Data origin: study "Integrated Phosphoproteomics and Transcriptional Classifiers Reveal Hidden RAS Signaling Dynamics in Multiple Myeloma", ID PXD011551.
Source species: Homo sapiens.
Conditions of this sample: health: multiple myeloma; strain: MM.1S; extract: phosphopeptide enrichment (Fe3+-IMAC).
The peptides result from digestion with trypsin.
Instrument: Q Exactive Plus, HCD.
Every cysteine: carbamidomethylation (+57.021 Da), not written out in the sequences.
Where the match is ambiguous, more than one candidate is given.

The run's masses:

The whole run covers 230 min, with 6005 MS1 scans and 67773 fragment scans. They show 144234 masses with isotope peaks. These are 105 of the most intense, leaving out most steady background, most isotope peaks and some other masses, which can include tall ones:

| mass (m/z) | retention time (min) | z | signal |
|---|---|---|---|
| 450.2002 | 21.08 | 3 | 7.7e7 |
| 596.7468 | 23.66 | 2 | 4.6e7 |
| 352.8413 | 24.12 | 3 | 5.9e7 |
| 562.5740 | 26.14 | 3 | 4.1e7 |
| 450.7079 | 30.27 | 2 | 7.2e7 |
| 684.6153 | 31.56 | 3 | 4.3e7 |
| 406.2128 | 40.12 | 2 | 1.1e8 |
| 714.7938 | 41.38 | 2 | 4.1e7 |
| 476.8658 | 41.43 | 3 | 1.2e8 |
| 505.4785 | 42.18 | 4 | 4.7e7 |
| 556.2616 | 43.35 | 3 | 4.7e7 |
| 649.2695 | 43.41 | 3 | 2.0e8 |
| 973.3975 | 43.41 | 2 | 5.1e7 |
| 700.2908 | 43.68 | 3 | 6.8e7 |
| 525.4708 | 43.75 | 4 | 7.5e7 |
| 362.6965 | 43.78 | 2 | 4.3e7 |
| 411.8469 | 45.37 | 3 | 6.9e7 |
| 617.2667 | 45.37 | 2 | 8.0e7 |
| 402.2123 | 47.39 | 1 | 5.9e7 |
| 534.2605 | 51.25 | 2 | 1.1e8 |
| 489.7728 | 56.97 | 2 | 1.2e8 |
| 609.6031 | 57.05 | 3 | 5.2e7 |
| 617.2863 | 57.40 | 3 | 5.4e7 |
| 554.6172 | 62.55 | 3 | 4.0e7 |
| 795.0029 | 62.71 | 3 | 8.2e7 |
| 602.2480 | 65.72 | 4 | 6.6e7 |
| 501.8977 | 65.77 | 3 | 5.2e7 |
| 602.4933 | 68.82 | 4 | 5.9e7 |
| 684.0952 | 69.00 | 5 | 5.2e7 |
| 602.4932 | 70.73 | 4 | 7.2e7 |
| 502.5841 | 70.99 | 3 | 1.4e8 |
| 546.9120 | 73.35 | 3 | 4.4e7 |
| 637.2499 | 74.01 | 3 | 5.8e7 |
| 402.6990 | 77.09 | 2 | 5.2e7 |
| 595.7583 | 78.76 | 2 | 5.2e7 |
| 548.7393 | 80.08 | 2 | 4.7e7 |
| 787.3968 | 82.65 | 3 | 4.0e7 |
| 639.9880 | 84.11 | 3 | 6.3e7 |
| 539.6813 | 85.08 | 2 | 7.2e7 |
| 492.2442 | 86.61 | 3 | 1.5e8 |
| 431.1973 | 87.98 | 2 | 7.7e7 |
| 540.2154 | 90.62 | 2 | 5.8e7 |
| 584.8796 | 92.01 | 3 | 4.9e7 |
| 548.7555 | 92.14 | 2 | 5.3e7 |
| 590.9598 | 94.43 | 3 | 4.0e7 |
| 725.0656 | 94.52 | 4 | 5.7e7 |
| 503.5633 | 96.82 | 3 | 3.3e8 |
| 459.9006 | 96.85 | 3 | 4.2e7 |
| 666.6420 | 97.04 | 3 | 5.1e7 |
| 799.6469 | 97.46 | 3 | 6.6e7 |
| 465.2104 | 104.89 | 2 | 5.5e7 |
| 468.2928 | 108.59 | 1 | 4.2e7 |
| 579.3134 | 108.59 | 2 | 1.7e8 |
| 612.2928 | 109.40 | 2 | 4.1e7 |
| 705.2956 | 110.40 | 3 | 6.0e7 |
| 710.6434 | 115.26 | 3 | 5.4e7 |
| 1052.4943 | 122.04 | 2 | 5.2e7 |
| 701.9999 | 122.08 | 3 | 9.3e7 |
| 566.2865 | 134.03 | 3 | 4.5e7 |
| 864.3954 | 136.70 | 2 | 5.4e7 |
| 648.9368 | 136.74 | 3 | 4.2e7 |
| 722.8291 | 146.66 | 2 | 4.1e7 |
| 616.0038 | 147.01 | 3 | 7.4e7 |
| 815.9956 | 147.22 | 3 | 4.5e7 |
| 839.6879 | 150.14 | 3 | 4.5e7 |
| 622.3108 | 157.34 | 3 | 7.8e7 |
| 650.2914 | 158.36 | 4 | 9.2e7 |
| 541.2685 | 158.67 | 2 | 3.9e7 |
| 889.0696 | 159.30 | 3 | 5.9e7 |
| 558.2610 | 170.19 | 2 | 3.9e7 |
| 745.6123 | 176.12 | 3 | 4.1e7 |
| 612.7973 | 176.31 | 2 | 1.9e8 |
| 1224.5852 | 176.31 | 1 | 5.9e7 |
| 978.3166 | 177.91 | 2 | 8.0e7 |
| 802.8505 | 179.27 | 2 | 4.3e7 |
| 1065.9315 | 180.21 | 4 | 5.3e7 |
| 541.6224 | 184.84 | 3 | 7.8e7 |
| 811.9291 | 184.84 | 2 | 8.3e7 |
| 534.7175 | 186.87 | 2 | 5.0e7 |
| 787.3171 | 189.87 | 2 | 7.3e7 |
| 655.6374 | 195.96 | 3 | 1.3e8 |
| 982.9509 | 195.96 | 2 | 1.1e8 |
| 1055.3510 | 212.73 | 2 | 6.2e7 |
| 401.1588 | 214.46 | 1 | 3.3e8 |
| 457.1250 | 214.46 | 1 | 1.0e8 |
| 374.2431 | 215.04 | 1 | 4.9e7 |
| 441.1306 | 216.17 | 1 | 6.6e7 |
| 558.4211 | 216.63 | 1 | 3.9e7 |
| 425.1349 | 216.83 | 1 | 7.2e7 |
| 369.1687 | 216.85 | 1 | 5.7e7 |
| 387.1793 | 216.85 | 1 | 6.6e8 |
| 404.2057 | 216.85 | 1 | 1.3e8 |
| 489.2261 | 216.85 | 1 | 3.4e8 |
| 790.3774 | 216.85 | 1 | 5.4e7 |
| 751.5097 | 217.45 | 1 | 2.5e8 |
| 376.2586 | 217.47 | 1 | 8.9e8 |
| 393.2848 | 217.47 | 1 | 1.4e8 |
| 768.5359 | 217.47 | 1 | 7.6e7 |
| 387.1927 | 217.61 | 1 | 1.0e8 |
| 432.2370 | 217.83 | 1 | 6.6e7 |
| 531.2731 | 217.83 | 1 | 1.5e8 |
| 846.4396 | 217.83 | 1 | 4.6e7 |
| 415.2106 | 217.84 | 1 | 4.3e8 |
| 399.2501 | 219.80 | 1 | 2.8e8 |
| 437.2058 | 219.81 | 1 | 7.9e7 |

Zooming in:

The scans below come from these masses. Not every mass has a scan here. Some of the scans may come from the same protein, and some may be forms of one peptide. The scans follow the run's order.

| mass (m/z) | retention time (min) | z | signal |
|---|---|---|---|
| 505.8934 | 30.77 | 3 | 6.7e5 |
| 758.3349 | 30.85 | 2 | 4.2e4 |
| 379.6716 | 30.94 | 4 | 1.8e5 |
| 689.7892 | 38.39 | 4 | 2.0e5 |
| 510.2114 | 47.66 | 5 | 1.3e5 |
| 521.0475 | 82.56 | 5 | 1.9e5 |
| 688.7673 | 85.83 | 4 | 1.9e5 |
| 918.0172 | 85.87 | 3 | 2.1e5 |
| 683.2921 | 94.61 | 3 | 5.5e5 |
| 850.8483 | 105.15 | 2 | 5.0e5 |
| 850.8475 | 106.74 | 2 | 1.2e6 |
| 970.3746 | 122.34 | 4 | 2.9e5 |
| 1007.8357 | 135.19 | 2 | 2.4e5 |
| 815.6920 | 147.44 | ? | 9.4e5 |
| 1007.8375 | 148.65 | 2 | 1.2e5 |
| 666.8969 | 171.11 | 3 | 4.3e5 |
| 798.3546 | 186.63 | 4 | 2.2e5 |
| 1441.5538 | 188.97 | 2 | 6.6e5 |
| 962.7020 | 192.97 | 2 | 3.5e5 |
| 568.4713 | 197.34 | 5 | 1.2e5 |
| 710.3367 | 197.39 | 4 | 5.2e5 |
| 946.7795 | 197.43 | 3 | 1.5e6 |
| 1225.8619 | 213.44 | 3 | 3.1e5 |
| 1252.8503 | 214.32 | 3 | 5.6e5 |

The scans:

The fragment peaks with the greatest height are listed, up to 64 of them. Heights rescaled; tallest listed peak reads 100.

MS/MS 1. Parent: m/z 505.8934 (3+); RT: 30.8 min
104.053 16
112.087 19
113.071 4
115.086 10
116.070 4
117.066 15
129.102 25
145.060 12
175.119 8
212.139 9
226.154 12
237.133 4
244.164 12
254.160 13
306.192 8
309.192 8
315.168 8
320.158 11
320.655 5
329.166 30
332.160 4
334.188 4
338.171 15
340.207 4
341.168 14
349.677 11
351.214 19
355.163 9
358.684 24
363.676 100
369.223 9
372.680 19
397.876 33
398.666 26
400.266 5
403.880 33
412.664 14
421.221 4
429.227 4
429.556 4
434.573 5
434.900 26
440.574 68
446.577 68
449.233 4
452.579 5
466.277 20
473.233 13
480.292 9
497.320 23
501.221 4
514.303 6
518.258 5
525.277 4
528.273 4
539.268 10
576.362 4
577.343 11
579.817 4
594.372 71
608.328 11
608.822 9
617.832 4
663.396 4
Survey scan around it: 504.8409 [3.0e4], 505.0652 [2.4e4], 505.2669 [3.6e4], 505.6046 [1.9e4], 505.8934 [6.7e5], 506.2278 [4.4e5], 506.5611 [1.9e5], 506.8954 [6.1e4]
Match: SGMRS(ph)RS(ph)PPRPK, 65% or S(ph)GMRSRS(ph)PPRPK, 35%
Source protein: Splicing factor Cactin (CACTIN, Q8WUQ7)
Peak annotations for the leading candidate: [(594.372, "y5"), (329.166, "b6-H3PO4(2+)"), (129.102, "y1-H2O"), (497.320, "y4"), (112.087, "Imm-R-NH3"), (351.214, "int(PPR)"), (104.053, "Imm-M"), (117.066, "a2"), (412.664, "b7-H3PO4(2+)"), (473.233, "prec-H3PO4(3+)"), (244.164, "y2"), (226.154, "y2-H2O"), (145.060, "b2"), (577.343, "y5-NH3"), (480.292, "y4-NH3"), (400.266, "y3"), (663.396, "y6-H3PO4"), (501.221, "b5-H3PO4")]

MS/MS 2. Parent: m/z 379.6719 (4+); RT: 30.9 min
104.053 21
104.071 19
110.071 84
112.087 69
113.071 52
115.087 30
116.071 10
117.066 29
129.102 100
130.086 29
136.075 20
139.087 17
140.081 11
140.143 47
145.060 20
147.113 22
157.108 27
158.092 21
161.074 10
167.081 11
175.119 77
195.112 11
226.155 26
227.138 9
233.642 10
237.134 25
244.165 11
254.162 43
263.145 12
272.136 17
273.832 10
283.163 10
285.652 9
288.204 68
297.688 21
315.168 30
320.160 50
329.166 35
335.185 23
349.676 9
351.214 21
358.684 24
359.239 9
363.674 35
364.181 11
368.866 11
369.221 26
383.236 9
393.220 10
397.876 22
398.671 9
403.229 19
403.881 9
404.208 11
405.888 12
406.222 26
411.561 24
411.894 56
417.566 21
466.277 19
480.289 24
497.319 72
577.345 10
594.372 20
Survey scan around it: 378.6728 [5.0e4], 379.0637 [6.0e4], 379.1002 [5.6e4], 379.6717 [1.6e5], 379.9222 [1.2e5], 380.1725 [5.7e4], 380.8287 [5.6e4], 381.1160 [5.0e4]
Match: SGMRS(ph)RS(ph)PPRPK, 75% or S(ph)GMRSRS(ph)PPRPK, 20%
Source protein: Splicing factor Cactin (CACTIN, Q8WUQ7)
Peak annotations for the leading candidate: [(129.102, "y1-H2O"), (497.319, "y4"), (112.087, "Imm-R-NH3"), (329.166, "b6-H3PO4(2+)"), (130.086, "y1-NH3"), (117.066, "a2"), (226.155, "y2-H2O"), (480.289, "y4-NH3"), (147.113, "y1"), (104.053, "Imm-M"), (297.688, "y5(2+)"), (594.372, "y5"), (145.060, "b2"), (244.165, "y2"), (577.345, "y5-NH3"), (383.236, "y3-NH3"), (227.138, "y2-NH3")]

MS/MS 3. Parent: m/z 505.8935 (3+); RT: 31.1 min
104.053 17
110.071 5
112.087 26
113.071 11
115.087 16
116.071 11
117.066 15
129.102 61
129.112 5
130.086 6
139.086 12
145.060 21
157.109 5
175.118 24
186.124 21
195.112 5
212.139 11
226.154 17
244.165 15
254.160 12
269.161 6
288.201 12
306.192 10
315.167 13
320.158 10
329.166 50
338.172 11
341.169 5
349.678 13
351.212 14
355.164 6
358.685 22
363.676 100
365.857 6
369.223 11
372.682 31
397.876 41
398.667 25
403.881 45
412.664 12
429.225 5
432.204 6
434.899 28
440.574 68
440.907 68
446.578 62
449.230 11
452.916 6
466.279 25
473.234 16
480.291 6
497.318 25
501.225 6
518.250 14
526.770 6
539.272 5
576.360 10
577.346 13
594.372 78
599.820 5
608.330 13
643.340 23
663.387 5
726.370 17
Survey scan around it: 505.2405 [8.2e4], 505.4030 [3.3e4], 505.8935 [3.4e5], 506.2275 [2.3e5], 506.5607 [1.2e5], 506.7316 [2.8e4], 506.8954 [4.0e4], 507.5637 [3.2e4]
Match: SGMRS(ph)RS(ph)PPRPK, 90% or S(ph)GMRSRS(ph)PPRPK, 10%
Source protein: Splicing factor Cactin (CACTIN, Q8WUQ7)
Peak annotations for the leading candidate: [(594.372, "y5"), (129.102, "y1-H2O"), (329.166, "b6-H3PO4(2+)"), (112.087, "Imm-R-NH3"), (497.318, "y4"), (145.060, "b2"), (104.053, "Imm-M"), (226.154, "y2-H2O"), (473.234, "prec-H3PO4(3+)"), (117.066, "a2"), (244.165, "y2"), (351.212, "int(PPR)"), (577.346, "y5-NH3"), (412.664, "b7-H3PO4(2+)"), (432.204, "b4"), (480.291, "y4-NH3"), (501.225, "b5-H3PO4"), (130.086, "y1-NH3"), (129.112, "Imm-R"), (663.387, "y6-H3PO4")]

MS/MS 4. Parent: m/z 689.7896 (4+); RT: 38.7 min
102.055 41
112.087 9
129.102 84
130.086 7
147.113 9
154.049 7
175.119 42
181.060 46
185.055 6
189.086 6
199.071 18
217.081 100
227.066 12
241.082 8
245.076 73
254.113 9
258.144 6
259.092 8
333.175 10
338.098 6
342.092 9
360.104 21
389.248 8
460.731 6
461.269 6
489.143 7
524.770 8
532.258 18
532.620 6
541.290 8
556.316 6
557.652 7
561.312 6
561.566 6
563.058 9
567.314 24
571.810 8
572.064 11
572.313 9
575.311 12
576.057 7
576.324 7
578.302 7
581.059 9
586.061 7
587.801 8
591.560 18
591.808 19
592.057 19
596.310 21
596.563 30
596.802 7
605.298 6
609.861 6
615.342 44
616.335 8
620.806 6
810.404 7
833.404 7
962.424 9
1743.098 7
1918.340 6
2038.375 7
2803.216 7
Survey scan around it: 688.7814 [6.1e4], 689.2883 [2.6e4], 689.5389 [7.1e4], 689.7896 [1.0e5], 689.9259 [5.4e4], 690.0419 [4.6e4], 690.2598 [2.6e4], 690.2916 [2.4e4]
Match: unidentified

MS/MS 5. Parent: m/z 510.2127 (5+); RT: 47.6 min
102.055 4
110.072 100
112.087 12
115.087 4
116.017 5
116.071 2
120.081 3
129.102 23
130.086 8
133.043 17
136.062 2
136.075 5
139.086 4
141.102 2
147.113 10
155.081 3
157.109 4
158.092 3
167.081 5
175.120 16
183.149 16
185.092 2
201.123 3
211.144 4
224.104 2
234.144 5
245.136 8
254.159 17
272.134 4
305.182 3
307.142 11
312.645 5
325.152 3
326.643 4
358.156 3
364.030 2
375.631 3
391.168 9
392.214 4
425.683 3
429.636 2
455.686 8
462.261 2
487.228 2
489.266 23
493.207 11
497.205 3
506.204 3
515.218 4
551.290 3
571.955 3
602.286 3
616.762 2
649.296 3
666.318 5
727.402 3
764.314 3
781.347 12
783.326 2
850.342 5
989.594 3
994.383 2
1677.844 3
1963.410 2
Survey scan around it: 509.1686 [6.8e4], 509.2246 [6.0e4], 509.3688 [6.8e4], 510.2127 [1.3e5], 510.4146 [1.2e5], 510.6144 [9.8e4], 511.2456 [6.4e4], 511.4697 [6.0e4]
Match: RDS(ph)SSHEETPGSHPLYGHGECK, 35% or RDSS(ph)SHEETPGSHPLYGHGECK, 25% or RDSSS(ph)HEETPGSHPLYGHGECK, 25%
Source protein: Forkhead box protein P4 (FOXP4, Q8IVH2)
Peak annotations for the leading candidate: [(110.072, "Imm-H"), (129.102, "y1-H2O"), (133.043, "Imm-C(cam)"), (183.149, "int(PL-CO)"), (112.087, "Imm-R-NH3"), (307.142, "y2"), (493.207, "y4"), (147.113, "y1"), (391.168, "b7-H3PO4(2+)"), (130.086, "y1-NH3"), (455.686, "b8-H3PO4(2+)"), (850.342, "y7"), (136.075, "Imm-Y"), (211.144, "int(PL)"), (515.218, "b5-H3PO4"), (326.643, "b6-H3PO4(2+)"), (102.055, "Imm-E"), (272.134, "b2"), (155.081, "int(PG)"), (375.631, "b6(2+)"), (506.204, "b9-H3PO4(2+)")]

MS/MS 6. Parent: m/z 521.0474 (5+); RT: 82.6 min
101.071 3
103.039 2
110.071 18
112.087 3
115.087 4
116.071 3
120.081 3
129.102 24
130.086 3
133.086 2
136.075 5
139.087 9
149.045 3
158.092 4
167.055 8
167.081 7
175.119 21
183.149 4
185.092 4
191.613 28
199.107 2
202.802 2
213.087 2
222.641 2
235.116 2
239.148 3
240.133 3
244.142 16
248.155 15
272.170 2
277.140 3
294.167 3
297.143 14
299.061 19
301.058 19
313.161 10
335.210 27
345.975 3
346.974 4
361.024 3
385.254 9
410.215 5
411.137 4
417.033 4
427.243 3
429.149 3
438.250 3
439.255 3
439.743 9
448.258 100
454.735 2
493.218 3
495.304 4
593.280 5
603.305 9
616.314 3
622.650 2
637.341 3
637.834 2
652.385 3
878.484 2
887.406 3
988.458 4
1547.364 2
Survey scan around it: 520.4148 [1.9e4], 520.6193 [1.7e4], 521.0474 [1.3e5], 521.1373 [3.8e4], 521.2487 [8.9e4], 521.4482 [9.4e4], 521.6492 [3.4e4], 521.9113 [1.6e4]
Match: SRS(ph)PITTNHRPS(ph)PDPEQRPLR, 80%
Source protein: Transcription factor ETV6 (ETV6, P41212), if the peptide is right
Peak annotations: [(448.258, "y7(2+)"), (335.210, "y5(2+)"), (175.119, "y1"), (110.071, "Imm-H"), (244.142, "b2"), (313.161, "b3-H3PO4"), (385.254, "y3"), (439.743, "y7-NH3(2+)"), (410.215, "b4-H3PO4"), (411.137, "b3"), (158.092, "y1-NH3"), (185.092, "int(PD-CO)"), (495.304, "int(QRPL)"), (439.255, "y7-H2O(2+)"), (112.087, "Imm-R-NH3"), (637.341, "y11-H3PO4(2+)"), (652.385, "y5-NH3"), (294.167, "int(HR)"), (101.071, "Imm-Q"), (878.484, "y7-NH3"), (213.087, "int(PD)")]

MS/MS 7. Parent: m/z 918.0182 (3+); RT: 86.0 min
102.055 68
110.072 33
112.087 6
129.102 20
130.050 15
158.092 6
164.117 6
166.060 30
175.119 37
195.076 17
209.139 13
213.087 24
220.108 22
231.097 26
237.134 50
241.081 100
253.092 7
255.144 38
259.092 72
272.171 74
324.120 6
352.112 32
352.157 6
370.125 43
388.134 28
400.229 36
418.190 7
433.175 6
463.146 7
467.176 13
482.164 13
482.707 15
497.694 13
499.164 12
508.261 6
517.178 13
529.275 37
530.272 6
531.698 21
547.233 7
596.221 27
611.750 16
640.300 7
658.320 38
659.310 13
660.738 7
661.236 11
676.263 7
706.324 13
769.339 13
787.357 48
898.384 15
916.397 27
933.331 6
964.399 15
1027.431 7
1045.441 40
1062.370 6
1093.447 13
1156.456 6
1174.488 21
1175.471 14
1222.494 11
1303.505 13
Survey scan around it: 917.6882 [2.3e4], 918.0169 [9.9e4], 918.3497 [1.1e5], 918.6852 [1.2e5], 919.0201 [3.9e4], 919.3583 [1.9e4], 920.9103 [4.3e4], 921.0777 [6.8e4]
Match: VHDRS(ph)EEEEEEEEEEEEEQPR, 99%
Source protein: DDB1- and CUL4-associated factor 8 (DCAF8, Q5TAQ9)
Peak annotations: [(241.081, "int(EE-H2O)"), (272.171, "y2"), (259.092, "int(EE)"), (102.055, "Imm-E"), (237.134, "b2"), (787.357, "y6"), (370.125, "int(EEE-H2O)"), (1045.441, "y8"), (658.320, "y5"), (255.144, "y2-NH3"), (175.119, "y1"), (529.275, "y4"), (400.229, "y3"), (110.072, "Imm-H"), (388.134, "int(EEE)"), (596.221, "b9(2+)"), (916.397, "y7"), (231.097, "int(EE-CO)"), (1174.488, "y9"), (531.698, "b8(2+)"), (611.750, "b10-H3PO4(2+)"), (898.384, "y7-H2O"), (964.399, "b8-H3PO4"), (482.707, "b8-H3PO4(2+)"), (209.139, "a2"), (517.178, "int(EEEE)"), (706.324, "b6-H3PO4"), (769.339, "y6-H2O"), (467.176, "b7(2+)"), (1093.447, "b9-H3PO4"), (1222.494, "b10-H3PO4"), (253.092, "int(HD)"), (547.233, "b9-H3PO4(2+)"), (1027.431, "y8-H2O"), (676.263, "b11-H3PO4(2+)"), (640.300, "y5-H2O"), (660.738, "b10(2+)"), (418.190, "b7-H3PO4(2+)"), (158.092, "y1-NH3"), (508.261, "b4"), (352.157, "b3"), (112.087, "Imm-R-NH3"), (933.331, "b7")]

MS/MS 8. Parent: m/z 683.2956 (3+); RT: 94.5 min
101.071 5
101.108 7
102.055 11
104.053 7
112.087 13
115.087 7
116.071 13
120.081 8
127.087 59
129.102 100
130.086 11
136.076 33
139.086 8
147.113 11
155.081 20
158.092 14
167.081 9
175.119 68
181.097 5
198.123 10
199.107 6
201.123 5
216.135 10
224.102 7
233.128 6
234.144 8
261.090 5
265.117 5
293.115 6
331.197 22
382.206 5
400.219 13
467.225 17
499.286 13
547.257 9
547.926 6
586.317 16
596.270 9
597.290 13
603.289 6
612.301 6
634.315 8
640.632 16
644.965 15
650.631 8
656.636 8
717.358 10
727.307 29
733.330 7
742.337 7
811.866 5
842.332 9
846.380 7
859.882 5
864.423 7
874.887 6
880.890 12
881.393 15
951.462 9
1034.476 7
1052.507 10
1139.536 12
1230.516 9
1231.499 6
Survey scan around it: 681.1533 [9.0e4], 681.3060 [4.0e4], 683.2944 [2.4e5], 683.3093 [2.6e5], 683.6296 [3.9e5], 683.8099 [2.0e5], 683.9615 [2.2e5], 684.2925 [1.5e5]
Match: GPSS(ph)PRRPYQDMEYER, 55% or GPS(ph)SPRRPYQDMEYER, 35%
Source protein: Isoform 5 of RNA-binding protein 10 (RBM10, P98175-5)
Peak annotations for the leading candidate: [(175.119, "y1"), (127.087, "a2"), (136.076, "Imm-Y"), (727.307, "y5"), (155.081, "b2"), (467.225, "y3"), (158.092, "y1-NH3"), (112.087, "Imm-R-NH3"), (102.055, "Imm-E"), (1230.516, "y9"), (596.270, "y4"), (842.332, "y6"), (650.631, "prec-H3PO4(3+)"), (224.102, "b3-H2O"), (104.053, "Imm-M"), (742.337, "b13-H3PO4(2+)"), (612.301, "b11-H3PO4(2+)"), (811.866, "y12-NH3(2+)"), (101.071, "Imm-Q")]

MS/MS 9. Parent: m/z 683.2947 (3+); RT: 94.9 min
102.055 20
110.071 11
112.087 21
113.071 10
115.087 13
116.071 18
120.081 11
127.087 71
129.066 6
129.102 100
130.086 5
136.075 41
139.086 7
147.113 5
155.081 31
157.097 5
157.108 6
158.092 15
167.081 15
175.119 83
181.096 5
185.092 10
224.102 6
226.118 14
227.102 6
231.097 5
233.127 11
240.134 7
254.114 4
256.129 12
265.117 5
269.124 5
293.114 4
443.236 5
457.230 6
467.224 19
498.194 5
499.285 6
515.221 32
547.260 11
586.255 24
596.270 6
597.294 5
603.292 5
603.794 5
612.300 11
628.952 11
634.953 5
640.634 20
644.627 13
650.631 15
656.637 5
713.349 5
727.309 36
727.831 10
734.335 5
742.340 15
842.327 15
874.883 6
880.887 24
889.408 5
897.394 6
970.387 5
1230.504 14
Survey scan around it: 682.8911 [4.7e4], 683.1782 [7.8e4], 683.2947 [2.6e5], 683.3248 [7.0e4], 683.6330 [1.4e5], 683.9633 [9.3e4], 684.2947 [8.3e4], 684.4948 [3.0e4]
Match: GPSS(ph)PRRPYQDMEYER, 60% or GPS(ph)SPRRPYQDMEYER, 40%
Source protein: Isoform 5 of RNA-binding protein 10 (RBM10, P98175-5)
Peak annotations for the leading candidate: [(175.119, "y1"), (127.087, "a2"), (136.075, "Imm-Y"), (727.309, "y5"), (155.081, "b2"), (112.087, "Imm-R-NH3"), (102.055, "Imm-E"), (467.224, "y3"), (742.340, "b13-H3PO4(2+)"), (650.631, "prec-H3PO4(3+)"), (158.092, "y1-NH3"), (842.327, "y6"), (167.081, "int(PS-H2O)"), (1230.504, "y9"), (612.300, "b11-H3PO4(2+)"), (185.092, "int(PS)"), (224.102, "b3-H2O"), (157.108, "y1-H2O"), (596.270, "y4"), (897.394, "b8-H2O"), (157.097, "int(PS-CO)"), (970.387, "y7"), (265.117, "int(EY-CO)"), (293.114, "int(EY)")]

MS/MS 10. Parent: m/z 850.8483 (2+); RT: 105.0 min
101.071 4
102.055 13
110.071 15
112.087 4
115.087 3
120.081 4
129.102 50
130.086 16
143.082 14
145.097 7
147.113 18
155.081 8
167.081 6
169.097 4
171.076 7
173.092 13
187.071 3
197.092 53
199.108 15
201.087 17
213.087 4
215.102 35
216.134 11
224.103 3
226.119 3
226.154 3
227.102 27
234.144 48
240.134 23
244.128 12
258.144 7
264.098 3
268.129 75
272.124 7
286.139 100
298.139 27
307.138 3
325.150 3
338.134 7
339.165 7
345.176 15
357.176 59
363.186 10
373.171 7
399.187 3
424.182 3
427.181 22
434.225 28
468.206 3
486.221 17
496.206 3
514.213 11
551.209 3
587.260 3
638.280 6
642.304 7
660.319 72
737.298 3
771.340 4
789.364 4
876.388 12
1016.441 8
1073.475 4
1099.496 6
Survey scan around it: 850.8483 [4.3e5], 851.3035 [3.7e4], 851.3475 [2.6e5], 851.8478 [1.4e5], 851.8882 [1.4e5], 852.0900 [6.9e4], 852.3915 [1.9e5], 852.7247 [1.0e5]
Match: (ac)-ATAAETS(ph)ASEPEAESK, 90% or (ac)-ATAAET(ph)SASEPEAESK, 5%
Source protein: Spliceosome associated factor 3, U4/U6 recycling protein (SART3, Q15020)
Peak annotations for the leading candidate: [(286.139, "b3"), (268.129, "b3-H2O"), (660.319, "y6"), (357.176, "b4"), (197.092, "b2-H2O"), (129.102, "y1-H2O"), (234.144, "y2"), (215.102, "b2"), (434.225, "y4"), (227.102, "int(EP)"), (298.139, "int(PEA)"), (427.181, "int(EPEA)"), (147.113, "y1"), (486.221, "b5"), (201.087, "int(AE)"), (130.086, "y1-NH3"), (345.176, "y3-H2O"), (199.108, "int(EP-CO)"), (143.082, "int(AA)"), (173.092, "int(TA)"), (102.055, "Imm-E"), (876.388, "y8"), (244.128, "int(TAA)"), (216.134, "y2-H2O"), (514.213, "int(PEAES)"), (363.186, "y3"), (1016.441, "y10-H3PO4"), (155.081, "int(TA-H2O)"), (145.097, "int(TA-CO)"), (373.171, "int(TAAE)"), (642.304, "y6-H2O"), (272.124, "int(AAE)"), (258.144, "a3"), (339.165, "b4-H2O"), (789.364, "y7"), (115.087, "int(AA-CO)"), (468.206, "b5-H2O"), (226.119, "int(TAA-H2O)"), (587.260, "b6")]

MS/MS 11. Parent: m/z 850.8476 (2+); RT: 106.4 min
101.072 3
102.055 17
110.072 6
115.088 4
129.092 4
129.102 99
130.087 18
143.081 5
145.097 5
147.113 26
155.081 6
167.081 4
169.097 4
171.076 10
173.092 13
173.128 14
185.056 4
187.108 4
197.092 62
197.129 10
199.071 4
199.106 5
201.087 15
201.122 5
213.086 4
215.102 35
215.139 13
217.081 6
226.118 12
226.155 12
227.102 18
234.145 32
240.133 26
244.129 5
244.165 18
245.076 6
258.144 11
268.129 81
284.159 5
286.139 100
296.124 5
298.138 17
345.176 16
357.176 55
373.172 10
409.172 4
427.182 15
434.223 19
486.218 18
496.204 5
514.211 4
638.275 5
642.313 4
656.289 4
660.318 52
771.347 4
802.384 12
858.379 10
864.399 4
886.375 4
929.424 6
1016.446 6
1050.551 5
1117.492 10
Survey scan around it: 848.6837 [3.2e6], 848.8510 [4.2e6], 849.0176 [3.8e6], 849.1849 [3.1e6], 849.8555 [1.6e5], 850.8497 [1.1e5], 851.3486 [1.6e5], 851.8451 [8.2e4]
Same precursor as scan 10. A modification may sit on another residue here, which would move the fragments between the two sites. Shared peaks include scan 10's b2, b3, b4, b5, y1, y2, y4 and y6.
Match: (ac)-ATAAETSAS(ph)EPEAESK, 85% or (ac)-ATAAETS(ph)ASEPEAESK, 10%
Source protein: Spliceosome associated factor 3, U4/U6 recycling protein (SART3, Q15020)
Peak annotations for the leading candidate: [(286.139, "b3"), (129.102, "y1-H2O"), (268.129, "b3-H2O"), (197.092, "b2-H2O"), (357.176, "b4"), (660.318, "y6"), (215.102, "b2"), (234.145, "y2"), (147.113, "y1"), (434.223, "y4"), (130.087, "y1-NH3"), (486.218, "b5"), (227.102, "int(EP)"), (102.055, "Imm-E"), (298.138, "int(PEA)"), (345.176, "y3-H2O"), (201.087, "int(AE)"), (427.182, "int(EPEA)"), (173.092, "int(TA)"), (226.118, "int(TAA-H2O)"), (258.144, "a3"), (858.379, "y8-H3PO4"), (373.172, "int(TAAE)"), (1117.492, "y11-H3PO4"), (929.424, "y9-H3PO4"), (155.081, "int(TA-H2O)"), (1016.446, "y10-H3PO4"), (217.081, "int(ES)"), (145.097, "int(TA-CO)"), (199.106, "int(EP-CO)"), (143.081, "int(AA)"), (244.129, "int(TAA)"), (514.211, "int(PEAES)"), (199.071, "int(ES-H2O)"), (656.289, "b7-H2O"), (115.088, "int(AA-CO)"), (642.313, "y6-H2O"), (771.347, "y7-H2O"), (187.108, "a2")]

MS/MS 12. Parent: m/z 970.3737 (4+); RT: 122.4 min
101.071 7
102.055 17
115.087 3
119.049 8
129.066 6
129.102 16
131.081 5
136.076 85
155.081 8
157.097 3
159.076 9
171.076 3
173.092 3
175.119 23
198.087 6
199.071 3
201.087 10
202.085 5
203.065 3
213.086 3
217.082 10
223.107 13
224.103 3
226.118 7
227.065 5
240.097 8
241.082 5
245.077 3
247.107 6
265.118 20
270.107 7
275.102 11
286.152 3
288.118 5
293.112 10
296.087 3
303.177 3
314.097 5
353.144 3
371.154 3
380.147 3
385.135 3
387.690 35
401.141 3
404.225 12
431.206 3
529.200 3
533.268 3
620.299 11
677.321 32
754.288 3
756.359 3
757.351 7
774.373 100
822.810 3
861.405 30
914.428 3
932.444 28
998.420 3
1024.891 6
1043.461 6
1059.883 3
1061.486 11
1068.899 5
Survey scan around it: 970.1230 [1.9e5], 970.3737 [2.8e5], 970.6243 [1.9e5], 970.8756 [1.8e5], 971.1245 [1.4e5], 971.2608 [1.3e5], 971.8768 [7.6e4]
Match: EYGSQEGKHDYDDSSEEQS(ph)AEDSYEASPGSETQR isolated at M+1, 20% or EYGSQEGKHDYDDS(ph)SEEQSAEDSYEASPGSETQR isolated at M+1, 15% or EYGSQEGKHDYDDSS(ph)EEQSAEDSYEASPGSETQR isolated at M+1, 15% or EYGS(ph)QEGKHDYDDSSEEQSAEDSYEASPGSETQR isolated at M+1, 15%
Source protein: Isoform 5 of RNA-binding protein 10 (RBM10, P98175-5) (or a close relative), if the peptide is right
Peak annotations for the leading candidate: [(774.373, "y7"), (136.076, "Imm-Y"), (387.690, "y7(2+)"), (677.321, "y6"), (861.405, "y8"), (932.444, "y9"), (175.119, "y1"), (265.118, "a2"), (102.055, "a1"), (404.225, "y3"), (1061.486, "y10"), (620.299, "y5"), (275.102, "b2-H2O"), (201.087, "int(AE)"), (293.112, "b2"), (217.082, "int(SE)"), (159.076, "int(AS)"), (155.081, "int(PG)"), (757.351, "y7-NH3"), (101.071, "Imm-Q"), (270.107, "int(EAS-H2O)"), (288.118, "int(EAS)"), (131.081, "int(AS-CO)"), (227.065, "int(ED-H2O)"), (245.077, "int(ED)"), (371.154, "int(PGSE)"), (914.428, "y9-H2O"), (756.359, "y7-H2O"), (173.092, "int(AE-CO)"), (203.065, "int(DS)"), (303.177, "y2"), (380.147, "int(SYE)"), (199.071, "int(SE-H2O)"), (431.206, "y8(2+)"), (754.288, "b13-NH3(2+)"), (286.152, "y2-NH3"), (533.268, "y4")]

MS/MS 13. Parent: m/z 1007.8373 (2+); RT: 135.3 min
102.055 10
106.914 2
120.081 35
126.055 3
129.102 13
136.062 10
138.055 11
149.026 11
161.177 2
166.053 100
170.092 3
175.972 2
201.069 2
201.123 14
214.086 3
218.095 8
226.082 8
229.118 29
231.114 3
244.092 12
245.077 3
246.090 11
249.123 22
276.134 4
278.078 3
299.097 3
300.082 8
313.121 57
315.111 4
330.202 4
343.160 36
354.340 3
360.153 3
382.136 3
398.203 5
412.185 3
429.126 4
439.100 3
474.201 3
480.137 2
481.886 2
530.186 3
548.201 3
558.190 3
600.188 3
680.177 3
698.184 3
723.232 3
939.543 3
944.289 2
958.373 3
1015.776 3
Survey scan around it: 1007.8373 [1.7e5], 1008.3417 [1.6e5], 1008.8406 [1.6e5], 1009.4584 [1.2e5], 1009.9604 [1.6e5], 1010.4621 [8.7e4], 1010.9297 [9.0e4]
Match: VENMSSNQDGNDS(ph)DEFM(ox), 55% or VENMSS(ph)NQDGNDSDEFM(ox), 20% or VENMS(ph)SNQDGNDSDEFM(ox), 10%
Source protein: Coiled-coil domain-containing protein 25 (CCDC25, Q86WR0)
Peak annotations for the leading candidate: [(166.053, "y1"), (313.121, "y2"), (343.160, "b3"), (120.081, "Imm-F"), (229.118, "b2"), (249.123, "y2-CH4SO"), (201.123, "a2"), (244.092, "int(EN)"), (246.090, "int(NM)"), (102.055, "Imm-E"), (218.095, "int(NM-CO)"), (226.082, "int(EN-H2O)"), (474.201, "b4"), (245.077, "int(DE)")]

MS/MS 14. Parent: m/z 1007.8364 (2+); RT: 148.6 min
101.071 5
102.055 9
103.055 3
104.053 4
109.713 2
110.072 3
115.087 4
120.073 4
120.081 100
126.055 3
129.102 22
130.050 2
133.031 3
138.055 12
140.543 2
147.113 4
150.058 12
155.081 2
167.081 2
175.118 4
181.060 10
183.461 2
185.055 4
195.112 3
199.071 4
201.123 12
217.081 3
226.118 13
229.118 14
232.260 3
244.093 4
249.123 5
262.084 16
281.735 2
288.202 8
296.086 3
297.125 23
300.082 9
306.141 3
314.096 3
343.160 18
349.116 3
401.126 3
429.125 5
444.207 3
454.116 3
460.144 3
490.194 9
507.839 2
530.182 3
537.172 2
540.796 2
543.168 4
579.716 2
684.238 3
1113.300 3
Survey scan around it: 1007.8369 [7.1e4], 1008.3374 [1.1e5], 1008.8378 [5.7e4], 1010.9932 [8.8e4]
Match: VENM(ox)SSNQDGNDS(ph)DEFM, 55% or VENM(ox)SS(ph)NQDGNDSDEFM, 25% or VENM(ox)S(ph)SNQDGNDSDEFM, 10%
Source protein: Coiled-coil domain-containing protein 25 (CCDC25, Q86WR0)
Peak annotations for the leading candidate: [(120.081, "Imm-F"), (297.125, "y2"), (343.160, "b3"), (262.084, "int(NM(ox))"), (229.118, "b2"), (150.058, "y1"), (201.123, "a2"), (490.194, "b4"), (102.055, "Imm-E"), (101.071, "Imm-Q"), (244.093, "int(EN)"), (104.053, "Imm-M"), (349.116, "int(NM(ox)S)")]

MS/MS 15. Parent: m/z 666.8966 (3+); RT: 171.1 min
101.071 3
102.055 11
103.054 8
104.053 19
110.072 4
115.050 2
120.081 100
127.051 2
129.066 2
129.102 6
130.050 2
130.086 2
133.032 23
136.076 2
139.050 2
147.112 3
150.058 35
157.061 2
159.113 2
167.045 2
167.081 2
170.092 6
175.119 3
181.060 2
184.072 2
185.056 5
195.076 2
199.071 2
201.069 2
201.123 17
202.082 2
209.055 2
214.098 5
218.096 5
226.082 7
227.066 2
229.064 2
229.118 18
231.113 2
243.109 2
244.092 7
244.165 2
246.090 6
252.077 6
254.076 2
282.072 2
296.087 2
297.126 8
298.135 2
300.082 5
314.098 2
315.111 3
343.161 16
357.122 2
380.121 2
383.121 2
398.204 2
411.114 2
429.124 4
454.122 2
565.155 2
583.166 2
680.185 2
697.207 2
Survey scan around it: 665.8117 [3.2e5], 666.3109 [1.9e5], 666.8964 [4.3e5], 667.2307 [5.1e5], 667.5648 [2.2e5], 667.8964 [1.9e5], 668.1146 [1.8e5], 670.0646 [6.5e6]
Match: VENMSSNQDGNDS(ph)DEFM, 55% or VENMSS(ph)NQDGNDSDEFM, 20% or VENMS(ph)SNQDGNDSDEFM, 15%
Source protein: Coiled-coil domain-containing protein 25 (CCDC25, Q86WR0)
Peak annotations for the leading candidate: [(120.081, "Imm-F"), (150.058, "y1"), (104.053, "Imm-M"), (229.118, "b2"), (201.123, "a2"), (343.161, "b3"), (102.055, "Imm-E"), (297.126, "y2"), (244.092, "int(EN)"), (226.082, "int(EN-H2O)"), (246.090, "int(NM)"), (218.096, "int(NM-CO)"), (101.071, "Imm-Q"), (202.082, "int(SN)"), (184.072, "int(SN-H2O)"), (243.109, "int(NQ)")]

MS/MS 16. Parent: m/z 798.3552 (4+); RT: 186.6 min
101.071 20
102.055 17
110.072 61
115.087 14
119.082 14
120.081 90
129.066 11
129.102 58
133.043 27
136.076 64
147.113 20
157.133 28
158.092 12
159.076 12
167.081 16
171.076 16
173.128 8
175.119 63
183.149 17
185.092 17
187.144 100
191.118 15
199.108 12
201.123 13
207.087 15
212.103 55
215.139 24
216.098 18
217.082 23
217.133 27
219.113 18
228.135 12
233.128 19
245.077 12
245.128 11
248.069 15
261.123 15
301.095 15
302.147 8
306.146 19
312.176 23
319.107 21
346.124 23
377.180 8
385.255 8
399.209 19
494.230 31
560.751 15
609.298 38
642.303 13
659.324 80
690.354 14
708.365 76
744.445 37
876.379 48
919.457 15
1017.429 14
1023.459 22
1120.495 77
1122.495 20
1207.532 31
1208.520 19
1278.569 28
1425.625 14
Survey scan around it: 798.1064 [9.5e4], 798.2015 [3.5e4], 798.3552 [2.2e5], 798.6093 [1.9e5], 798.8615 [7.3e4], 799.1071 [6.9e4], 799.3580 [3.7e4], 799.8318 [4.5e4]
Match: TLSTHS(ph)VPNISGATCSAFASPFGCPYSHR isolated at M+1, 60% or TLS(ph)THSVPNISGATCSAFASPFGCPYSHR isolated at M+1, 25% or TLST(ph)HSVPNISGATCSAFASPFGCPYSHR isolated at M+1, 15%
Source protein: Protein ITPRID2 (ITPRID2, P28290)
Peak annotations for the leading candidate: [(187.144, "a2"), (120.081, "Imm-F"), (659.324, "y5"), (1120.495, "y9"), (708.365, "b7-H3PO4"), (136.076, "Imm-Y"), (175.119, "y1"), (110.072, "Imm-H"), (212.103, "int(PN)"), (876.379, "y7"), (609.298, "b6-H3PO4"), (1207.532, "y10"), (1278.569, "y11"), (133.043, "Imm-C(cam)"), (217.133, "int(PF-CO)"), (215.139, "b2"), (312.176, "y2"), (1023.459, "y8"), (319.107, "int(CSA)"), (101.071, "int(GA-CO)"), (233.128, "int(PY-CO)"), (306.146, "int(SAF)"), (399.209, "y3"), (219.113, "int(AF)"), (216.098, "int(SGA)"), (185.092, "int(SP)"), (167.081, "int(SP-H2O)"), (560.751, "y9(2+)"), (301.095, "int(CSA-H2O)"), (191.118, "int(AF-CO)"), (261.123, "int(PY)"), (919.457, "b9-H3PO4"), (248.069, "int(CS)"), (1425.625, "y12"), (1017.429, "b9"), (201.123, "int(LS)"), (642.303, "y5-NH3"), (228.135, "int(NI)"), (159.076, "int(SA)"), (158.092, "y1-NH3"), (245.128, "int(PF)"), (129.066, "int(GA)"), (173.128, "int(LS-CO)"), (302.147, "int(PFG)"), (377.180, "int(SAFA)")]

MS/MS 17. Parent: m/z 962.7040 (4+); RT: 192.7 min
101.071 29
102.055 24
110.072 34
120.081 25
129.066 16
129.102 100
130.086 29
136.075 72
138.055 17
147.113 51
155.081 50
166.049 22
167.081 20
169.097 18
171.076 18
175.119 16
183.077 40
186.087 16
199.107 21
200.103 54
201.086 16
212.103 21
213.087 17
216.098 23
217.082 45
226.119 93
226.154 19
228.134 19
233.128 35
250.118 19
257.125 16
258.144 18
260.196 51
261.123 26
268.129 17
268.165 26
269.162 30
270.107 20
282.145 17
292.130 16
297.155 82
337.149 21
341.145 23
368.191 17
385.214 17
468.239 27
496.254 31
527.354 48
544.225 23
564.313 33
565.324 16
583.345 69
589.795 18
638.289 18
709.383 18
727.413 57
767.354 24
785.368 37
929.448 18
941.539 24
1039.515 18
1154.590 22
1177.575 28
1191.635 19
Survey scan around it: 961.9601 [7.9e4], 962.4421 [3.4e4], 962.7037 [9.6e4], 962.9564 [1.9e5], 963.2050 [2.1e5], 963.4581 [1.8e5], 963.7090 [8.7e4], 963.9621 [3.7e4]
Match: AQPGAAPGIYQQSAEASSSQGTAANSQSYTIMS(ph)PAVLK, 60%
Source protein: Isoform 5 of RNA-binding protein 10 (RBM10, P98175-5) (or a close relative), if the peptide is right
Peak annotations: [(129.102, "y1-H2O"), (226.119, "int(PGA)"), (297.155, "b3"), (136.075, "Imm-Y"), (727.413, "y7-H3PO4"), (200.103, "b2"), (147.113, "y1"), (260.196, "y2"), (527.354, "y5"), (183.077, "b2-NH3"), (496.254, "b6"), (269.162, "a3"), (130.086, "y1-NH3"), (101.071, "Imm-Q"), (268.165, "int(PGI)"), (941.539, "y9-H3PO4"), (102.055, "Imm-E"), (337.149, "b4-NH3"), (1191.635, "y11-H3PO4"), (1039.515, "y9"), (257.125, "int(AAN)")]

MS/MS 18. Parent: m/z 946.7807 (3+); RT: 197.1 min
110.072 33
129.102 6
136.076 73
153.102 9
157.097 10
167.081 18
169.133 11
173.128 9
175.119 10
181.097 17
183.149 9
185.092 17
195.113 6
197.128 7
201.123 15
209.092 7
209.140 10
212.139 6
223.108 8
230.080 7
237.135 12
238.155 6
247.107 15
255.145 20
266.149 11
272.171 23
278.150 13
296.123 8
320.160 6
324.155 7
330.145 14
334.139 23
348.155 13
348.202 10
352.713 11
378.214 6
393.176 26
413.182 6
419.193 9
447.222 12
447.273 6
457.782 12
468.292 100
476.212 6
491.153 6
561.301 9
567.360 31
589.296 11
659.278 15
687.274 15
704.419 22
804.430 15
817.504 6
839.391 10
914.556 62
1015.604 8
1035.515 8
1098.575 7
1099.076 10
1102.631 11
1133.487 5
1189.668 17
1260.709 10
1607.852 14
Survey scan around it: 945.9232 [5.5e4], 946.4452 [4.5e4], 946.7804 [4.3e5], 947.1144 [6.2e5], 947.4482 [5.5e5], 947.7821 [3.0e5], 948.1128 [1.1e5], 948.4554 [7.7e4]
Match: ISYT(ph)PPES(ph)PVPSYASSTPLHVPVPR, 98%
Source protein: Transcription factor ETV6 (ETV6, P41212)
Peak annotations: [(468.292, "y4"), (136.076, "Imm-Y"), (914.556, "y8"), (110.072, "Imm-H"), (567.360, "y5"), (272.171, "y2"), (704.419, "y6"), (255.145, "y2-NH3"), (167.081, "int(PS-H2O)"), (1189.668, "y11"), (185.092, "int(PS)"), (201.123, "b2"), (687.274, "int(PPES(ph)PV)"), (804.430, "y15(2+)"), (1607.852, "y15"), (330.145, "int(PSY-H2O)"), (348.155, "int(PSY)"), (457.782, "y8(2+)"), (447.222, "b4-H3PO4"), (237.135, "int(HV)"), (352.713, "y6(2+)"), (169.133, "int(PV-CO)"), (1102.631, "y10"), (1099.076, "y21-H3PO4(2+) 13C"), (175.119, "y1"), (157.097, "int(PS-CO)"), (348.202, "int(PLH)"), (1260.709, "y12"), (209.140, "int(HV-CO)"), (173.128, "a2"), (419.193, "int(PSYA)"), (1015.604, "y9"), (324.155, "int(PPE)"), (1098.575, "y21-H3PO4(2+)"), (197.128, "int(PV)"), (491.153, "int(PPES(ph))"), (447.273, "int(PLHV)"), (195.113, "int(PP)"), (817.504, "y7"), (1133.487, "b10-H3PO4")]

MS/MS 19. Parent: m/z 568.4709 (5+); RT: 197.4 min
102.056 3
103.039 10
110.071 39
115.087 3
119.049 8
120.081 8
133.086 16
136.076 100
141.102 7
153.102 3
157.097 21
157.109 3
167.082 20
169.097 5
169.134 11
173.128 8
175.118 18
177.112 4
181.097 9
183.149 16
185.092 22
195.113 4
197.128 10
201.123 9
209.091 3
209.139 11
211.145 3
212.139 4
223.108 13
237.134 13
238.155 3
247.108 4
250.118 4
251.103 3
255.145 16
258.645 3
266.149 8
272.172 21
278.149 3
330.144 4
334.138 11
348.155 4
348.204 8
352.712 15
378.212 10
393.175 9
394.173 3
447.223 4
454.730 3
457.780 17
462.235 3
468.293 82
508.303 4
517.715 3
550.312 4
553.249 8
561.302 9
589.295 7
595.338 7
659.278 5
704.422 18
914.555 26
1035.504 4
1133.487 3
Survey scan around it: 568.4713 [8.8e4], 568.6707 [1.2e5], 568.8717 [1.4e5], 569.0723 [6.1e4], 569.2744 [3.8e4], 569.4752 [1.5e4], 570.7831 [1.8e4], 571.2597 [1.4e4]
Same neutral mass as scan 18, in a different charge state and at about the same time. The peaks in common include that scan's b2, y1, y2, y4, y6, y6(2+), y8 and y8(2+).
Match: ISYT(ph)PPES(ph)PVPSYASSTPLHVPVPR, 75%
Source protein: Transcription factor ETV6 (ETV6, P41212), if the peptide is right
Peak annotations: [(136.076, "Imm-Y"), (468.293, "y4"), (110.071, "Imm-H"), (914.555, "y8"), (185.092, "int(PS)"), (157.097, "int(PS-CO)"), (272.172, "y2"), (167.082, "int(PS-H2O)"), (704.422, "y6"), (175.118, "y1"), (457.780, "y8(2+)"), (183.149, "int(PL-CO)"), (255.145, "y2-NH3"), (352.712, "y6(2+)"), (223.108, "int(SY-CO)"), (237.134, "int(HV)"), (169.134, "int(PV-CO)"), (209.139, "int(HV-CO)"), (197.128, "int(PV)"), (201.123, "b2"), (348.204, "int(PLH)"), (173.128, "a2"), (595.338, "y11(2+)"), (330.144, "int(PSY-H2O)"), (508.303, "y9(2+)"), (447.223, "b4-H3PO4"), (195.113, "int(PP)"), (348.155, "int(PSY)"), (251.103, "int(SY)"), (102.056, "Imm-E"), (157.109, "y1-H2O"), (211.145, "int(PL)"), (1133.487, "b10-H3PO4")]

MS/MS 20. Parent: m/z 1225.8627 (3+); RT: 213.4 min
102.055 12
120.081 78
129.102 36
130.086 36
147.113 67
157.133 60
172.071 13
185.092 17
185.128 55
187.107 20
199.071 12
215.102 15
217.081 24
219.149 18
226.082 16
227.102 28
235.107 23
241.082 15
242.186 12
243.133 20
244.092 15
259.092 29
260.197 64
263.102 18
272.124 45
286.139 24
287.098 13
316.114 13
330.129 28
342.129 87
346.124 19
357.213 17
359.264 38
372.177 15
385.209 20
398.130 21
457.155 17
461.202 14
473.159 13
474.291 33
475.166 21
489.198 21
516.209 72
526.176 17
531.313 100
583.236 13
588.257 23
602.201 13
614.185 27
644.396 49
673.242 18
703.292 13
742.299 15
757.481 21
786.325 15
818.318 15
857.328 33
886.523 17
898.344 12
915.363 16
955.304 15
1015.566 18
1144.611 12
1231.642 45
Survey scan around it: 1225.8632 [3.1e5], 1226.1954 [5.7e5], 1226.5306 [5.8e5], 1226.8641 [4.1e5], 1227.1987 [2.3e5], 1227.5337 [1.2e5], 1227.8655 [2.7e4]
Match: ALENGDADEPSFS(ph)DPEDFVDDVSEEELLGDVLK, 45% or ALENGDADEPS(ph)FSDPEDFVDDVSEEELLGDVLK, 40%
Source protein: Eukaryotic translation initiation factor 3 subunit B (EIF3B, P55884)
Peak annotations for the leading candidate: [(531.313, "y5"), (342.129, "int(DEP)"), (120.081, "Imm-F"), (147.113, "y1"), (260.197, "y2"), (157.133, "a2"), (185.128, "b2"), (644.396, "y6"), (272.124, "int(GDV)"), (1231.642, "y11"), (359.264, "y3"), (130.086, "y1-NH3"), (129.102, "y1-H2O"), (474.291, "y4"), (259.092, "int(EE)"), (330.129, "int(VDD)"), (227.102, "int(EP)"), (614.185, "int(PSFS(ph)D)"), (217.081, "int(SE)"), (286.139, "int(LGD)"), (235.107, "int(SF)"), (757.481, "y7"), (489.198, "int(PEDF)"), (475.166, "int(SEEE)"), (187.107, "int(VS)"), (385.209, "int(LGDV)"), (243.133, "int(LE)"), (346.124, "int(SEE)"), (1015.566, "y9"), (263.102, "int(DF)"), (886.523, "y8"), (457.155, "int(DPED)"), (185.092, "int(PS)"), (226.082, "int(EN-H2O)"), (915.363, "b9"), (244.092, "int(EN)"), (241.082, "int(EE-H2O)"), (372.177, "int(EEL)"), (215.102, "int(VD)"), (786.325, "b8"), (461.202, "int(EPSF)"), (583.236, "b6-NH3"), (703.292, "int(PEDFVD)"), (287.098, "int(NGD)"), (172.071, "int(NG)"), (316.114, "int(ADE)"), (1144.611, "y10"), (102.055, "Imm-E"), (898.344, "b9-NH3"), (199.071, "int(SE-H2O)"), (242.186, "y2-H2O")]

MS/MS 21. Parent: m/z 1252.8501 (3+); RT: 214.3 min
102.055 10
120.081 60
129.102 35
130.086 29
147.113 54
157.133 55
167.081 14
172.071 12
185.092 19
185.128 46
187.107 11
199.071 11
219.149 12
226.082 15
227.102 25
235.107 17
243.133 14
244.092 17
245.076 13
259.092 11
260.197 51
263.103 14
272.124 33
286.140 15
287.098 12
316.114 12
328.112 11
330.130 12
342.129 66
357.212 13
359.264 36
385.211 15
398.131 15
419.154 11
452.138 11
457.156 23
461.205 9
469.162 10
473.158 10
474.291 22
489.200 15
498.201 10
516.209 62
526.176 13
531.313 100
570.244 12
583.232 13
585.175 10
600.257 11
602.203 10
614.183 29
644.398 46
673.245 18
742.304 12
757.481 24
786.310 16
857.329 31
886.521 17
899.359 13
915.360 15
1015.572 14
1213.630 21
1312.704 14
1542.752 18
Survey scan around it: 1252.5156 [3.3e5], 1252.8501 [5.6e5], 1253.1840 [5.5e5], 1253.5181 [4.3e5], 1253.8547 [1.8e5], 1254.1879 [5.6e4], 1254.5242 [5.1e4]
Match: ALENGDADEPSFS(ph)DPEDFVDDVS(ph)EEELLGDVLK isolated at M+1, 45% or ALENGDADEPS(ph)FSDPEDFVDDVS(ph)EEELLGDVLK isolated at M+1, 45%
Source protein: Eukaryotic translation initiation factor 3 subunit B (EIF3B, P55884)
Peak annotations for the leading candidate: [(531.313, "y5"), (342.129, "int(DEP)"), (120.081, "Imm-F"), (157.133, "a2"), (147.113, "y1"), (260.197, "y2"), (185.128, "b2"), (644.398, "y6"), (359.264, "y3"), (129.102, "y1-H2O"), (272.124, "int(GDV)"), (130.086, "y1-NH3"), (614.183, "int(PSFS(ph)D)"), (227.102, "int(EP)"), (757.481, "y7"), (457.156, "int(DPED)"), (474.291, "y4"), (1213.630, "y11-H3PO4"), (185.092, "int(PS)"), (1542.752, "y14-H3PO4"), (235.107, "int(SF)"), (244.092, "int(EN)"), (886.521, "y8"), (226.082, "int(EN-H2O)"), (489.200, "int(PEDF)"), (915.360, "b9"), (286.140, "int(LGD)"), (167.081, "int(PS-H2O)"), (1312.704, "y12-H3PO4"), (1015.572, "y9"), (243.133, "int(LE)"), (263.103, "int(DF)"), (583.232, "b6-NH3"), (245.076, "int(DE)"), (172.071, "int(NG)"), (287.098, "int(NGD)"), (330.130, "int(VDD)"), (316.114, "int(ADE)"), (259.092, "int(EE)"), (600.257, "b6"), (102.055, "Imm-E"), (461.205, "int(EPSF)")]

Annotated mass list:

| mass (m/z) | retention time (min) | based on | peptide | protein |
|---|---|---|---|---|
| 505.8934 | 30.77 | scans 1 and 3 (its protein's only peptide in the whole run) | SGMRS(ph)RS(ph)PPRPK (site uncertain) | CACTIN (rests on one peptide) |
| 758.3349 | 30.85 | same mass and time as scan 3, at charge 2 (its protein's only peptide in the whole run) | SGMRS(ph)RS(ph)PPRPK (site uncertain) | CACTIN (rests on one peptide) |
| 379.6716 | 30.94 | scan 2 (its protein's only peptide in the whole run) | SGMRS(ph)RS(ph)PPRPK (site uncertain) | CACTIN (rests on one peptide) |
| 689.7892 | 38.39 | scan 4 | unknown | - |
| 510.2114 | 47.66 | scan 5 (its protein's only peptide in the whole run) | RDS(ph)SSHEETPGSHPLYGHGECK (site uncertain) | FOXP4 (rests on one peptide) |
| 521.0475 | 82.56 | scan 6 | SRS(ph)PITTNHRPS(ph)PDPEQRPLR (uncertain) | ETV6, if the peptide is right |
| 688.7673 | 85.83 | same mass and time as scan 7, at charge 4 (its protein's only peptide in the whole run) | VHDRS(ph)EEEEEEEEEEEEEQPR | DCAF8 (rests on one peptide) |
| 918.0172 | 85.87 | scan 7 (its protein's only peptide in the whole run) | VHDRS(ph)EEEEEEEEEEEEEQPR | DCAF8 (rests on one peptide) |
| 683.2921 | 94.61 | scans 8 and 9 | GPSS(ph)PRRPYQDMEYER (site uncertain) | RBM10 |
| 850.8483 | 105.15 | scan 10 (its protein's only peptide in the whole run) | (ac)-ATAAETS(ph)ASEPEAESK (site uncertain) | SART3 (rests on one peptide) |
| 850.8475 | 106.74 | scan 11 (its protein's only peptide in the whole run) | (ac)-ATAAETSAS(ph)EPEAESK (site uncertain) | SART3 (rests on one peptide) |
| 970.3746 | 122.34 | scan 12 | EYGSQEGKHDYDDSSEEQS(ph)AEDSYEASPGSETQR isolated at M+1 (only a guess) | RBM10 (or a close relative), if the peptide is right |
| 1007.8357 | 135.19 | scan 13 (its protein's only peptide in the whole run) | VENMSSNQDGNDS(ph)DEFM(ox) (site uncertain) | CCDC25 (rests on one peptide) |
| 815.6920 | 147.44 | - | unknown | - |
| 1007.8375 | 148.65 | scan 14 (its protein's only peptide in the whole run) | VENM(ox)SSNQDGNDS(ph)DEFM (site uncertain) | CCDC25 (rests on one peptide) |
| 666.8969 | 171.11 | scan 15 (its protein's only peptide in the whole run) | VENMSSNQDGNDS(ph)DEFM (site uncertain) | CCDC25 (rests on one peptide) |
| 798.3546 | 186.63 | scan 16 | TLSTHS(ph)VPNISGATCSAFASPFGCPYSHR isolated at M+1 (site uncertain) | ITPRID2 |
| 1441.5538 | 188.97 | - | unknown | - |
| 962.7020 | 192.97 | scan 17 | AQPGAAPGIYQQSAEASSSQGTAANSQSYTIMS(ph)PAVLK (uncertain) | RBM10 (or a close relative), if the peptide is right |
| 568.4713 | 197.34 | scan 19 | ISYT(ph)PPES(ph)PVPSYASSTPLHVPVPR (uncertain) | ETV6, if the peptide is right |
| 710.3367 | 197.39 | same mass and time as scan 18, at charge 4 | ISYT(ph)PPES(ph)PVPSYASSTPLHVPVPR | ETV6 |
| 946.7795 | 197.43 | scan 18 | ISYT(ph)PPES(ph)PVPSYASSTPLHVPVPR | ETV6 |
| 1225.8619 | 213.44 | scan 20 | ALENGDADEPSFS(ph)DPEDFVDDVSEEELLGDVLK (site uncertain) | EIF3B |
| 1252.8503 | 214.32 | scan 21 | ALENGDADEPSFS(ph)DPEDFVDDVS(ph)EEELLGDVLK isolated at M+1 (site uncertain) | EIF3B |